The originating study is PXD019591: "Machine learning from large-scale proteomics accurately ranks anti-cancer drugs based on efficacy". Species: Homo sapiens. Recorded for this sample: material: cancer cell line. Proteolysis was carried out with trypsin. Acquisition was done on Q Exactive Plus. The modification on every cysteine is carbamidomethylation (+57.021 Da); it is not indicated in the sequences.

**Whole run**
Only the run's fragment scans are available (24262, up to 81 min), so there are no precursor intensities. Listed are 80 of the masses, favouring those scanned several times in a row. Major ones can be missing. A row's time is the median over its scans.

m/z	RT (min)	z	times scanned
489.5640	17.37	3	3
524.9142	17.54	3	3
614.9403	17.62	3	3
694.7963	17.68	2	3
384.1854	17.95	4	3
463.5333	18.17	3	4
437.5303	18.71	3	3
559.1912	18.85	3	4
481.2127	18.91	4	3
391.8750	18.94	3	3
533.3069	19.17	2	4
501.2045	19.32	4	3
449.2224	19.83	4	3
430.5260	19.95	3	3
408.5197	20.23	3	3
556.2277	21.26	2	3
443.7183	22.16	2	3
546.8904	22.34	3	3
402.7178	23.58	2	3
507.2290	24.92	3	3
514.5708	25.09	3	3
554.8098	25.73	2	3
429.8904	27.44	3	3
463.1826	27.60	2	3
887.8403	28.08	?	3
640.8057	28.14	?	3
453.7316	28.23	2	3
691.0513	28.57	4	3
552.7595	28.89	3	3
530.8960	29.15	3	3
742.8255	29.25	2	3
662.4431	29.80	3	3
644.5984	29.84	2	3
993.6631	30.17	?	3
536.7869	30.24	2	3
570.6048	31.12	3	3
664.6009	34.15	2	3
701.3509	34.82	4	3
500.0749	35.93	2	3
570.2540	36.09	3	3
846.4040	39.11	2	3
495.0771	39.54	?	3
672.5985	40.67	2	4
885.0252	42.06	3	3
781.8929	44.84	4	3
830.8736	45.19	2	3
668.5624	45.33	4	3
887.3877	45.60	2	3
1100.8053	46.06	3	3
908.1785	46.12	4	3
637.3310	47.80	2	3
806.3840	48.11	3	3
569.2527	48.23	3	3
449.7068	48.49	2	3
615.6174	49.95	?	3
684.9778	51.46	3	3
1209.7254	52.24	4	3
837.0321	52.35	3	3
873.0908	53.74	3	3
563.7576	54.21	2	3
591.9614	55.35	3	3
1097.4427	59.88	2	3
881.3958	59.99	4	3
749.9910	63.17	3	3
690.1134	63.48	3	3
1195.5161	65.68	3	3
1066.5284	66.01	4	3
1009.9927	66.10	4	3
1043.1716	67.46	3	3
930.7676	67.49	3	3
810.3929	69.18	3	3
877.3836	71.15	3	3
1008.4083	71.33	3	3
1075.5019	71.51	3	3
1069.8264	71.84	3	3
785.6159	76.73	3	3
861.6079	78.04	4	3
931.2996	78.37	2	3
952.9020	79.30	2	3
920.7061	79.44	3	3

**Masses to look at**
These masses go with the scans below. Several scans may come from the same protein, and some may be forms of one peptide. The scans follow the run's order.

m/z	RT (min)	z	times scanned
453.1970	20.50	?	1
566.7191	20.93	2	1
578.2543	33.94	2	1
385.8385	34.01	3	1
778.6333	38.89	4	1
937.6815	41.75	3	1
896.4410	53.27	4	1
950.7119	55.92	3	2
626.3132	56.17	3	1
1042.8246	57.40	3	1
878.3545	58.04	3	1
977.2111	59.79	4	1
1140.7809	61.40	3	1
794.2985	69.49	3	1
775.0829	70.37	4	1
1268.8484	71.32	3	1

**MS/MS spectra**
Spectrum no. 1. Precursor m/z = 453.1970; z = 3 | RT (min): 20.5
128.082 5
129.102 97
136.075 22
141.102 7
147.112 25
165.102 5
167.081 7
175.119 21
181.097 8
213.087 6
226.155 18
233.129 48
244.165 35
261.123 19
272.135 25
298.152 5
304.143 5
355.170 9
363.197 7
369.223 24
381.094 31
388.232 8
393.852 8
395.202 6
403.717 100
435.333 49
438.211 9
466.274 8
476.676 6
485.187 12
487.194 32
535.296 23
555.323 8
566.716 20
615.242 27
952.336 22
Marked peaks:
129.10 y1-18
136.08 immonium Y
147.11 y1
226.16 b2
244.17 y2
476.68 y7-17^2+
485.19 y7^2+
487.19 y3
566.72 y8^2+
615.24 y9^2+
952.34 y7-17
Peptide call: KPYCNAHY[Phospho]PK (confident)
Source protein: LIM and SH3 domain protein 1 (LASP1, Q14847) (or a close relative)

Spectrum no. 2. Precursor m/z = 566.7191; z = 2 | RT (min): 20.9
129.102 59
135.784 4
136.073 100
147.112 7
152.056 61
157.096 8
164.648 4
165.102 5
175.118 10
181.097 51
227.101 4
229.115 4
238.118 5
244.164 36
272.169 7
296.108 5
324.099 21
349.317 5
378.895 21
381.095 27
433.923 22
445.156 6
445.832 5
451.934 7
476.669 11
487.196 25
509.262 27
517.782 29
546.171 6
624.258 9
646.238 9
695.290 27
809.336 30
Compared with scan 1, this peptide measures about 225.15 Da lighter. The peaks in common include that scan's y1, y2 and y3.
Marked peaks:
129.10 y1-18
136.07 immonium Y
147.11 y1
244.16 y2
296.11 a2
324.10 b2
381.10 internal-HY[Phospho]
476.67 y7-17^2+
487.20 y3
624.26 y4
646.24 b5
695.29 y5
809.34 y6
Peptide call: YCNAHY[Phospho]PK (confident)
Source protein: LIM and SH3 domain protein 1 (LASP1, Q14847) (or a close relative)

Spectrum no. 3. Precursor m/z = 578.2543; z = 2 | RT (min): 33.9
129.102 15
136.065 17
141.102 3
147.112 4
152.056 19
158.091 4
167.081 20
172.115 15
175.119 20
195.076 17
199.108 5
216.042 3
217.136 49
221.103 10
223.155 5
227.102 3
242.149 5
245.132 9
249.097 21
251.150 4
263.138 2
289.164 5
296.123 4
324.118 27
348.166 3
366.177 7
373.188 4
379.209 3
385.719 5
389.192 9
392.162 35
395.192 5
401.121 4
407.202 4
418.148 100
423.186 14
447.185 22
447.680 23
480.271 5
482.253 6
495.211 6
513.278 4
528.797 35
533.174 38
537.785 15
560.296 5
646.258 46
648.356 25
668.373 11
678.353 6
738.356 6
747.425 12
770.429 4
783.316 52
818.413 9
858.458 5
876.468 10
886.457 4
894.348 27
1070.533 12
Marked peaks:
158.09 y1-17
175.12 y1
216.04 immonium Y(ph)
217.14 a2
223.16 internal-HI-28
242.15 internal-LQ
245.13 b2
251.15 internal-HI
366.18 internal-HID
373.19 b3
379.21 internal-LQH
392.16 y5^2+
401.12 y2-17
418.15 y2
447.19 y6-18^2+
447.68 y6-17^2+
533.17 y3
646.26 y4
738.36 b6
783.32 y5
894.35 y6-17
Peptide call: MLQHIDY[Phospho]R (confident)
Source protein: Small nuclear ribonucleoprotein-associated proteins B and B' (SNRPB, P14678) (or a close relative)

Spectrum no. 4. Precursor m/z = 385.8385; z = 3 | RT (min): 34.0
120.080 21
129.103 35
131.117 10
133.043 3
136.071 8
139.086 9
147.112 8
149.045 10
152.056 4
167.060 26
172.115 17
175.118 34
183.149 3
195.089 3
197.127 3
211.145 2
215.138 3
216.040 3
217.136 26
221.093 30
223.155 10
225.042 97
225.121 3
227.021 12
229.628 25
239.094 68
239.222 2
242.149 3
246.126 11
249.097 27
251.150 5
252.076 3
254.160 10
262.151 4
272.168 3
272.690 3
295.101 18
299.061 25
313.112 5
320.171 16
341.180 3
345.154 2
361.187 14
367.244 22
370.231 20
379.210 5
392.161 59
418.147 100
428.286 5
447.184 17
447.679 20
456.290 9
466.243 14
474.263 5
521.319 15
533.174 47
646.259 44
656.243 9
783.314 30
Same neutral mass as scan 3, at another charge and at about the same time. Shared peaks include scan 3's y1, y2, y3, y4, y5 and y5^2+.
Marked peaks:
175.12 y1
216.04 immonium Y(ph)
217.14 a2
379.21 internal-LQH
392.16 y5^2+
418.15 y2
447.18 y6-18^2+
447.68 y6-17^2+
533.17 y3
646.26 y4
783.31 y5
Peptide call: MLQHIDY[Phospho]R (confident)
Source protein: Small nuclear ribonucleoprotein-associated proteins B and B' (SNRPB, P14678) (or a close relative)

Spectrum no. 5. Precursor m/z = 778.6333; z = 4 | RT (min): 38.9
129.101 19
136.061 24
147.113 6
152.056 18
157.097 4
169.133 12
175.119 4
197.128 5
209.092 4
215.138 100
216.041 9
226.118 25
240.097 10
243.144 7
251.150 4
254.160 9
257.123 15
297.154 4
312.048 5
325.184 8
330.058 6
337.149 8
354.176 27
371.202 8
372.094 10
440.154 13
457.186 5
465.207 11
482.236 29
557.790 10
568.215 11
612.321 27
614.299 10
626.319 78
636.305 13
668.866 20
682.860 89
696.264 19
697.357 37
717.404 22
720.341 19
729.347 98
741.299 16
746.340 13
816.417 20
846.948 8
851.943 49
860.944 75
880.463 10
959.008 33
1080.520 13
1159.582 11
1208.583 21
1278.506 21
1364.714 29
Marked peaks:
175.12 b3-18^2+
197.13 y2-18
215.14 y2
216.04 immonium Y(ph)
226.12 internal-QP
251.15 internal-HI
254.16 b2
257.12 internal-QQ
325.18 y3-18
354.18 internal-QQP
372.09 internal-Y[Phospho]Q
440.15 internal-PVY[Phospho]
482.24 internal-QQQP
557.79 b9^2+
568.22 internal-PVY[Phospho]Q
626.32 b10^2+
682.86 b11^2+
816.42 b14-18^2+
851.94 b15-18^2+
860.94 b15^2+
880.46 b7
959.01 b17^2+
1080.52 b18^2+
1208.58 b20^2+
1364.71 b11
Peptide call: RPLEQQQPHHIPTSAPVY[Phospho]QQPQQQPV (likely); or RPLEQQQPHHIPTS[Phospho]APVYQQPQQQPV (unlikely)
Source protein: LIM and SH3 domain protein 1 (LASP1, Q14847)

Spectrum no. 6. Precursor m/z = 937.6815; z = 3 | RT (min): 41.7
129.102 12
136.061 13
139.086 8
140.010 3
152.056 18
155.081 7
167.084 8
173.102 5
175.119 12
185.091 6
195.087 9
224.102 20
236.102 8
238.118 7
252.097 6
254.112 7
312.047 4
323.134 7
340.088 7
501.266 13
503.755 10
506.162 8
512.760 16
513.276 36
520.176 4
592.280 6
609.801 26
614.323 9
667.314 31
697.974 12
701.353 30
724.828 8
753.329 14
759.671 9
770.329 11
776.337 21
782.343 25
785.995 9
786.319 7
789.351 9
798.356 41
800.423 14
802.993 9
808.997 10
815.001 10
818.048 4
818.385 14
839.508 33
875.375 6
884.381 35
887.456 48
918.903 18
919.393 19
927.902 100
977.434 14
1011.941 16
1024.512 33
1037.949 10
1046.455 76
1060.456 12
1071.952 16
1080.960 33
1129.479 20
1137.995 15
Marked peaks:
155.08 b2-18
175.12 y1
185.09 internal-PS
195.09 internal-GH
340.09 b3
503.76 y10-18^2+
506.16 b5-98
512.76 y10^2+
513.28 y5
609.80 y12^2+
614.32 y6
667.31 y13^2+
701.35 y7
724.83 y14^2+
789.35 y15-18^2+
798.36 y15^2+
800.42 y8
875.38 y17-18^2+
884.38 y17^2+
887.46 y9
918.90 y18-18^2+
919.39 y18-17^2+
927.90 y18^2+
977.43 y19^2+
1011.94 y20-98^2+
1024.51 y10
Peptide call: ATS[Phospho]PS[Phospho]SS[Phospho]VSGDFDDGHHSVSTPGPSR (unlikely); or AT[Phospho]S[Phospho]PSSS[Phospho]VSGDFDDGHHSVSTPGPSR (unlikely); or AT[Phospho]SPS[Phospho]SS[Phospho]VSGDFDDGHHSVSTPGPSR (unlikely); or ATS[Phospho]PSS[Phospho]S[Phospho]VSGDFDDGHHSVSTPGPSR (unlikely)
Source protein: Protein polybromo-1 (PBRM1, Q86U86), if the peptide is right

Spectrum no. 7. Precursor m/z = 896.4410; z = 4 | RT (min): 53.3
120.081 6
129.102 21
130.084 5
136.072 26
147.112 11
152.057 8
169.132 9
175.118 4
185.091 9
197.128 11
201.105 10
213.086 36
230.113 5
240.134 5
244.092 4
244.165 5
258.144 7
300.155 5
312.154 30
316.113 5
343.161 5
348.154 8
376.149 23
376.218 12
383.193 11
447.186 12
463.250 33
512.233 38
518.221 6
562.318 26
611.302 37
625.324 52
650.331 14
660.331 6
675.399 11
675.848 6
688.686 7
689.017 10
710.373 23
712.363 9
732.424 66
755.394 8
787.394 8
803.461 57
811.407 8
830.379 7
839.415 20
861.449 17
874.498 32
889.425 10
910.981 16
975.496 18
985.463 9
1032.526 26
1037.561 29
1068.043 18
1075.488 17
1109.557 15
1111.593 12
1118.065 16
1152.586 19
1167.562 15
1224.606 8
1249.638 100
Marked peaks:
129.10 y1-18
130.08 y1-17
147.11 y1
185.09 internal-PD-28
197.13 b2-98
213.09 internal-PD
230.11 internal-TQ
244.09 internal-EN
258.14 y2-17
300.16 internal-LDA
312.15 b3-98
316.11 internal-DAE
343.16 internal-VEN
376.15 internal-PDY
376.22 y3
383.19 b4-98
447.19 internal-PDYA
463.25 y4
512.23 b5-98
518.22 internal-PDYAA
562.32 y5
611.30 b6-98
625.32 y12^2+
675.40 y6
675.85 y13^2+
710.37 b7-98
732.42 y7
803.46 y8
839.42 b8-98
861.45 b16-98^2+
874.50 y9
910.98 b17-98^2+
975.50 b18-98^2+
1032.53 b19-98^2+
1037.56 y10
1068.04 b20-98^2+
1152.59 y11
1167.56 b21^2+
1224.61 b23-98^2+
1249.64 y12
Peptide call: T[Phospho]LDAEVVEKPAKEETVVENATPDYAAGLVSTQK (confident)
Source protein: Negative elongation factor A (NELFA, Q9H3P2)

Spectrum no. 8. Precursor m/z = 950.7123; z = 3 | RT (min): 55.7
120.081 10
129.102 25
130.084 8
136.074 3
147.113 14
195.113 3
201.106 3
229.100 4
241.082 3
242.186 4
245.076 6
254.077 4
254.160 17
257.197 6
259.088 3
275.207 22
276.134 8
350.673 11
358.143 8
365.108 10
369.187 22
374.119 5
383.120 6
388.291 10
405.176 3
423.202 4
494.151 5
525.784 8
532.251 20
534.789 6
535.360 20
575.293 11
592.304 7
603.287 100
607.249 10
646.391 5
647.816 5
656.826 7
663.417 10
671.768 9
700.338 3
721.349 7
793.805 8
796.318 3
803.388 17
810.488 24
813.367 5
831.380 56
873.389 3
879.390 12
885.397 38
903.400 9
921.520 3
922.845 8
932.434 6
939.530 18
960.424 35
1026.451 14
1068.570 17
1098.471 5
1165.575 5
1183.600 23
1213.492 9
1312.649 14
Marked peaks:
120.08 immonium F
129.10 y1-18
130.08 y1-17
136.07 immonium Y
147.11 y1
201.11 internal-PM-28
229.10 internal-PM
242.19 internal-IK
245.08 internal-DE
254.16 b2
257.20 y2-18
275.21 y2
276.13 internal-FQ
350.67 b6^2+
358.14 internal-PME
369.19 b3
374.12 internal-DEE
388.29 y3
405.18 internal-EFQ
423.20 internal-FQF
525.78 y8-18^2+
532.25 b4
534.79 y8^2+
535.36 y4
575.29 a5
592.30 y9^2+
603.29 b5
646.39 y5-17
647.82 y10-18^2+
656.83 y10^2+
663.42 y5
700.34 b6
721.35 y11^2+
803.39 a7
810.49 y6
813.37 b7-18
831.38 b7
921.52 y7-18
932.43 a8
939.53 y7
960.42 b8
1068.57 y8
1183.60 y9
1312.65 y10
Peptide call: RPDYAPMES[Phospho]S[Phospho]DEEDEEFQFIKK (confident)
Source protein: Microfibrillar-associated protein 1 (MFAP1, P55081)

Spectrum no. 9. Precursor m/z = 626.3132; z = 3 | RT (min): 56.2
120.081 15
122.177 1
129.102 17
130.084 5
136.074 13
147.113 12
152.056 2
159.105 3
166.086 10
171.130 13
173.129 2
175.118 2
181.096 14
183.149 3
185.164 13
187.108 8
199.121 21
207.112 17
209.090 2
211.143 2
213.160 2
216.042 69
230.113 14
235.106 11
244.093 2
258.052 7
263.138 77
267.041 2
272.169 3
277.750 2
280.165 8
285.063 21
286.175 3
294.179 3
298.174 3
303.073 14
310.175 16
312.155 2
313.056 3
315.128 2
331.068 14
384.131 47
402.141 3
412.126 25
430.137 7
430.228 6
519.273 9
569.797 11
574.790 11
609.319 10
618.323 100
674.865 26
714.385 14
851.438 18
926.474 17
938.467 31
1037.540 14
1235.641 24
Marked peaks:
120.08 immonium F
129.10 y1-18
130.08 y1-17
136.07 immonium Y
147.11 y1
183.15 internal-LP-28
185.16 internal-VL-28
187.11 internal-SV
211.14 internal-LP
213.16 internal-VL
216.04 a1
280.17 internal-PTV-18
286.18 internal-SVV
298.17 internal-PTV
303.07 a2
310.18 y2
313.06 b2-18
331.07 b2
402.14 a3
412.13 b3-18
430.14 b3
519.27 y9^2+
569.80 y10^2+
609.32 y11-18^2+
618.32 y11^2+
674.87 y12^2+
714.39 y6
851.44 y7
938.47 y8
1037.54 y9
1235.64 y11
Peptide call: Y[Phospho]SVVLPTVSHSGFLYK (probable); or YS[Phospho]VVLPTVSHSGFLYK (unlikely)
Source protein: Arf-GAP with Rho-GAP domain, ANK repeat and PH domain-containing protein 1 (ARAP1, Q96P48)

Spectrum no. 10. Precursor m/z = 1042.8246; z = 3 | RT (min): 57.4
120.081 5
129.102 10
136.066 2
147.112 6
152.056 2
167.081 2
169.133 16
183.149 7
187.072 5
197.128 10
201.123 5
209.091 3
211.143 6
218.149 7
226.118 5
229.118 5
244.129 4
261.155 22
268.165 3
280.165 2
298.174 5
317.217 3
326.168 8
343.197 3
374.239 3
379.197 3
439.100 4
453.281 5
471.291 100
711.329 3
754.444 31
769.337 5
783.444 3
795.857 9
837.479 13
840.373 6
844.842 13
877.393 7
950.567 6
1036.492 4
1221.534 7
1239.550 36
Marked peaks:
120.08 immonium F
129.10 y1-18
147.11 y1
169.13 internal-PV-28
187.07 internal-EG
197.13 internal-PV
201.12 internal-VE-28
211.14 b2-17
226.12 internal-GAP
229.12 internal-VE
244.13 y2-17
261.16 y2
268.17 internal-APV
326.17 internal-PVE
374.24 y3
453.28 y4-18
471.29 y4
754.44 y7
837.48 y8-98
877.39 b7
950.57 y9-98
1221.53 b11-18
1239.55 b11
Peptide call: KVEFDEEFSGAPVEGAGEEALT[Phospho]PSVPINK (probable)
Source protein: DNA topoisomerase 2-beta (TOP2B, Q02880)

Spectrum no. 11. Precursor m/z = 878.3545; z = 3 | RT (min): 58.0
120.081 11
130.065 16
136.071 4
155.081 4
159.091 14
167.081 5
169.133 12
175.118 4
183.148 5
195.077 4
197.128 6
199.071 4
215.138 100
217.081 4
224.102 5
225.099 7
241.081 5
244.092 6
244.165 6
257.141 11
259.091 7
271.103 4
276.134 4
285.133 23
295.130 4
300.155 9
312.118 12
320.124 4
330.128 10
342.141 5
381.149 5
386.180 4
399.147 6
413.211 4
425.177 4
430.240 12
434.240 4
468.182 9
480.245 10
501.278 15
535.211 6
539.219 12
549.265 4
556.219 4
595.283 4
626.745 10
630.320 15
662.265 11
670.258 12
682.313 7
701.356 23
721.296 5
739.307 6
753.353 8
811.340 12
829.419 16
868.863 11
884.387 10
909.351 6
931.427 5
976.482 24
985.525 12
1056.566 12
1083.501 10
Marked peaks:
159.09 immonium W
197.13 y2-18
215.14 y2
241.08 b2-18
259.09 b2
312.12 b3-18
330.13 b3
381.15 internal-HEN
425.18 internal-ASHE
468.18 internal-SHEN
480.25 internal-PGPLD
595.28 y5
682.31 y6
739.31 b7-98
753.35 y7
884.39 y8
Peptide call: EEAWS[Phospho]PGPLDSEDQQMASHENPV (likely); or EEAWSPGPLDS[Phospho]EDQQMASHENPV (unlikely)
Source protein: Zinc finger protein 787 (ZNF787, Q6DD87)

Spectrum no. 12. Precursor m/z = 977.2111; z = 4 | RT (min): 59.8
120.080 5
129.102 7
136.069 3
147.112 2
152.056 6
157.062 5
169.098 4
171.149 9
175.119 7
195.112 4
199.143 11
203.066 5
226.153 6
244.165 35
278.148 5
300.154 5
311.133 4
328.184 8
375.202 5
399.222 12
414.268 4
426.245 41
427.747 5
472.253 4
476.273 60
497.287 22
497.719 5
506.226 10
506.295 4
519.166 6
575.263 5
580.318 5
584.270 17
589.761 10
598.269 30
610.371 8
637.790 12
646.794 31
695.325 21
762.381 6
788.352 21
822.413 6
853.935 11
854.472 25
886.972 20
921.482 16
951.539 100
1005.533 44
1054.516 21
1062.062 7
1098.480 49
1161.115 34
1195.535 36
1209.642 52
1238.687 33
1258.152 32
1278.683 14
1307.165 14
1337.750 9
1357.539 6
Marked peaks:
120.08 immonium F
169.10 internal-PA
175.12 y1
195.11 internal-PP
203.07 b2
426.25 y4
427.75 y8^2+
472.25 internal-SDIR
476.27 y9^2+
497.29 y5
506.23 b10-18^2+
506.30 internal-PPPTL
519.17 b5
598.27 b12-98^2+
610.37 y6
646.79 b13-98^2+
695.33 b14-98^2+
788.35 b7
886.97 y17^2+
921.48 y18-98^2+
951.54 y9
1005.53 y20-98^2+
1054.52 y20^2+
1062.06 y21-98^2+
1098.48 b11-98
1161.12 y23-98^2+
1195.54 b12-98
1209.64 y24-98^2+
1238.69 y12
1307.17 y25^2+
1337.75 y13
Peptide call: SDNSDIRPSGS[Phospho]PPPPTLPAS[Phospho]PSNHVSSLPPFIAPPGR (possible); or SDNSDIRPS[Phospho]GSPPPPTLPAS[Phospho]PSNHVSSLPPFIAPPGR (possible)
Source protein: Histone-lysine N-methyltransferase 2C (KMT2C, Q8NEZ4)

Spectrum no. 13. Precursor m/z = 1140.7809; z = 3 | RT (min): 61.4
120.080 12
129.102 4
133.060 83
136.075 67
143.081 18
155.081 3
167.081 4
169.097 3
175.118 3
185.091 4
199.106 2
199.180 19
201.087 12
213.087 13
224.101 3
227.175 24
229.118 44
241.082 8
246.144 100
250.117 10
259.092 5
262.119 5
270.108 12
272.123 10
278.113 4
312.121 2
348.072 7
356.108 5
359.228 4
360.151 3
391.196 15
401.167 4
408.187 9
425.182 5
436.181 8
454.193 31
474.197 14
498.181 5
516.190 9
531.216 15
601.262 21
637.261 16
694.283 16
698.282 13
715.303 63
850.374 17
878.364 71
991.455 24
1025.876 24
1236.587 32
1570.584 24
Marked peaks:
120.08 immonium F
133.06 y1
136.08 immonium Y
143.08 b2
155.08 internal-GP
167.08 internal-PS-18
185.09 internal-PS
199.18 internal-IL-28
201.09 internal-AE
213.09 internal-PD
227.18 internal-IL
229.12 y2-17
241.08 internal-EE-18
246.14 y2
250.12 internal-NY-28
259.09 internal-EE
262.12 internal-FN
270.11 internal-GPD
272.12 b3
278.11 internal-NY
359.23 y3
360.15 internal-PDF
391.20 internal-NYI
401.17 b4
425.18 internal-FNY
454.19 internal-PSGPD
474.20 internal-PDFN
498.18 b5-18
516.19 b5
601.26 internal-PSGPDF
637.26 internal-PDFNY
1236.59 y11
1570.58 b14
Peptide call: AAEEDETQNQHDDSSSDSGT[Phospho]PSGPDFNYILN (unlikely); or AAEEDETQNQHDDSSSDS[Phospho]GTPSGPDFNYILN (unlikely); or AAEEDETQNQHDDSSS[Phospho]DSGTPSGPDFNYILN (unlikely); or AAEEDETQNQHDDSS[Phospho]SDSGTPSGPDFNYILN (unlikely)
Source protein: DNA topoisomerase 2-beta (TOP2B, Q02880)

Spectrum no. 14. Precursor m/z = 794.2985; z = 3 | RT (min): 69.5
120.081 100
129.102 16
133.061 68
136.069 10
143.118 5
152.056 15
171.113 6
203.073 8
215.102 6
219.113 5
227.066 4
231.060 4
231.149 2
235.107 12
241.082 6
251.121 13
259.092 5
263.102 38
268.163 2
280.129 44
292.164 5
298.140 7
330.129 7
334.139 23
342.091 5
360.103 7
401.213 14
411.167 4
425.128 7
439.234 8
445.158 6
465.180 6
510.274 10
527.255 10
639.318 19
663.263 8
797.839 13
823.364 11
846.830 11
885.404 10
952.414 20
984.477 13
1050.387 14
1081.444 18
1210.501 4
Marked peaks:
120.08 immonium F
133.06 y1
215.10 internal-DV
219.11 internal-FA
231.06 internal-DD
241.08 internal-EE-18
259.09 internal-EE
263.10 y2-17
280.13 y2
292.16 b2
330.13 internal-DDV
334.14 internal-DFA
342.09 internal-EDD-18
360.10 internal-EDD
411.17 y3
439.23 b3
445.16 internal-DDVD
465.18 y4-17
510.27 b4
639.32 b5
663.26 b11-98^2+
823.36 b7-98
952.41 b8-98
1050.39 b8
1081.44 b9-98
1210.50 b10-98
Peptide call: KYFAES[Phospho]DEEEDDVDFAMFN (confident)
Source protein: DNA topoisomerase 2-beta (TOP2B, Q02880)

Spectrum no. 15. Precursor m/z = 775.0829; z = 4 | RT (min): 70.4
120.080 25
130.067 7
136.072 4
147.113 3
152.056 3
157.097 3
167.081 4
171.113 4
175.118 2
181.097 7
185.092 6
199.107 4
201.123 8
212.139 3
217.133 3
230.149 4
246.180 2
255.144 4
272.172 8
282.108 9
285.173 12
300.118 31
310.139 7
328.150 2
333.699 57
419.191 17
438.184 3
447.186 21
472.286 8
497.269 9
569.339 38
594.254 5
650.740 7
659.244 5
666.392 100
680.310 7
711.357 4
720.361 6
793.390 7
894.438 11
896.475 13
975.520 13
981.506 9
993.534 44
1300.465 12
Marked peaks:
120.08 immonium F
157.10 internal-PS-28
167.08 internal-PS-18
171.11 internal-PT-28
175.12 y1
181.10 internal-PT-18
185.09 internal-PS
199.11 internal-PT
201.12 internal-SL
212.14 b2-18
230.15 b2
255.14 y2-17
272.17 y2
282.11 internal-PSD-18
285.17 y5^2+
300.12 internal-PSD
310.14 internal-PTE-18
328.15 internal-PTE
333.70 y6^2+
447.19 internal-FPSD
472.29 y4
497.27 y9^2+
569.34 y5
650.74 b11-98^2+
659.24 b5
666.39 y6
711.36 y13-18^2+
720.36 y13^2+
896.48 y8
975.52 y9-18
993.53 y9
1300.47 b11-98
Peptide call: KTS[Phospho]FDQDS[Phospho]DVDIFPSDFPTEPPSLPR (probable); or KT[Phospho]SFDQDS[Phospho]DVDIFPSDFPTEPPSLPR (unlikely)
Source protein: DNA topoisomerase 2-beta (TOP2B, Q02880)

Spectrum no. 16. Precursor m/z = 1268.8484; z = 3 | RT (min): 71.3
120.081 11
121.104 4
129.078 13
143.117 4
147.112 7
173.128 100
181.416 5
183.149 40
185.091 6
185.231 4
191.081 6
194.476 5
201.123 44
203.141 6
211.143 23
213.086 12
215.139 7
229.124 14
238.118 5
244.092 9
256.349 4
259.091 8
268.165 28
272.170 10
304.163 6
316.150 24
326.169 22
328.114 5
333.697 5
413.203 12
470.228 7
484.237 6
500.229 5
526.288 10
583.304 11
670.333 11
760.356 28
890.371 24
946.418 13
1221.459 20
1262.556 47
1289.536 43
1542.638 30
Marked peaks:
173.13 a2
183.15 internal-PL-28
185.09 internal-DP-28
201.12 b2
203.14 y2
211.14 internal-PL
213.09 internal-DP
259.09 internal-EE
268.17 internal-PLG
316.15 b3
326.17 internal-LDP
413.20 b4
484.24 internal-PLGSE
526.29 b5
583.30 b6
670.33 b7
1289.54 y13-98
1542.64 b29^2+
Peptide call: SLDPLGSEEEAEAS[Phospho]EDDSLHLLGGGGRDS[Phospho]EEEMLA (unlikely); or SLDPLGSEEEAEASEDDS[Phospho]LHLLGGGGRDS[Phospho]EEEMLA (unlikely); or SLDPLGS[Phospho]EEEAEASEDDSLHLLGGGGRDS[Phospho]EEEMLA (unlikely)
Source protein: Periodic tryptophan protein 2 homolog (PWP2, Q15269)

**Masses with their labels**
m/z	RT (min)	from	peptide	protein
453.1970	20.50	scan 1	KPYCNAHY[Phospho]PK	LASP1 (or a close relative)
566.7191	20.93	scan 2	YCNAHY[Phospho]PK	LASP1 (or a close relative)
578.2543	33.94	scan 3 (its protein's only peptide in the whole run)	MLQHIDY[Phospho]R	SNRPB (or a close relative) (rests on one peptide)
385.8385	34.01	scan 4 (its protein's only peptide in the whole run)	MLQHIDY[Phospho]R	SNRPB (or a close relative) (rests on one peptide)
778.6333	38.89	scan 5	RPLEQQQPHHIPTSAPVY[Phospho]QQPQQQPV (site uncertain)	LASP1
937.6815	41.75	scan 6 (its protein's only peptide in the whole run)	ATS[Phospho]PS[Phospho]SS[Phospho]VSGDFDDGHHSVSTPGPSR (only a guess)	PBRM1, if the peptide is right (rests on one peptide)
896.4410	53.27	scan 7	T[Phospho]LDAEVVEKPAKEETVVENATPDYAAGLVSTQK	NELFA
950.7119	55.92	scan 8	RPDYAPMES[Phospho]S[Phospho]DEEDEEFQFIKK	MFAP1
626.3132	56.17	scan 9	Y[Phospho]SVVLPTVSHSGFLYK (site uncertain)	ARAP1
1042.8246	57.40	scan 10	KVEFDEEFSGAPVEGAGEEALT[Phospho]PSVPINK	TOP2B
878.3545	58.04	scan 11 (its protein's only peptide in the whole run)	EEAWS[Phospho]PGPLDSEDQQMASHENPV (site uncertain)	ZNF787 (rests on one peptide)
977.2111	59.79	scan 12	SDNSDIRPSGS[Phospho]PPPPTLPAS[Phospho]PSNHVSSLPPFIAPPGR (site uncertain)	KMT2C
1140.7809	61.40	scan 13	AAEEDETQNQHDDSSSDSGT[Phospho]PSGPDFNYILN (site uncertain)	TOP2B
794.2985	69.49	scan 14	KYFAES[Phospho]DEEEDDVDFAMFN	TOP2B
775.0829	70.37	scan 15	KTS[Phospho]FDQDS[Phospho]DVDIFPSDFPTEPPSLPR (site uncertain)	TOP2B
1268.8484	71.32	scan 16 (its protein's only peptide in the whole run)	SLDPLGSEEEAEAS[Phospho]EDDSLHLLGGGGRDS[Phospho]EEEMLA (site uncertain)	PWP2 (rests on one peptide)

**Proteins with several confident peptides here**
- Scans 1, 2 and 5: 3 peptides of LIM and SH3 domain protein 1 (LASP1, Q14847). These scans cover residues 50-59 and 154-179 of its 261 residues. 2 of the peptides could also come from a close relative.
- Scans 10, 13, 14 and 15: 4 peptides of DNA topoisomerase 2-beta (TOP2B, Q02880). These scans cover residues 1118-1148, 1271-1299, 1574-1599 and 1608-1626 of its 1626 residues.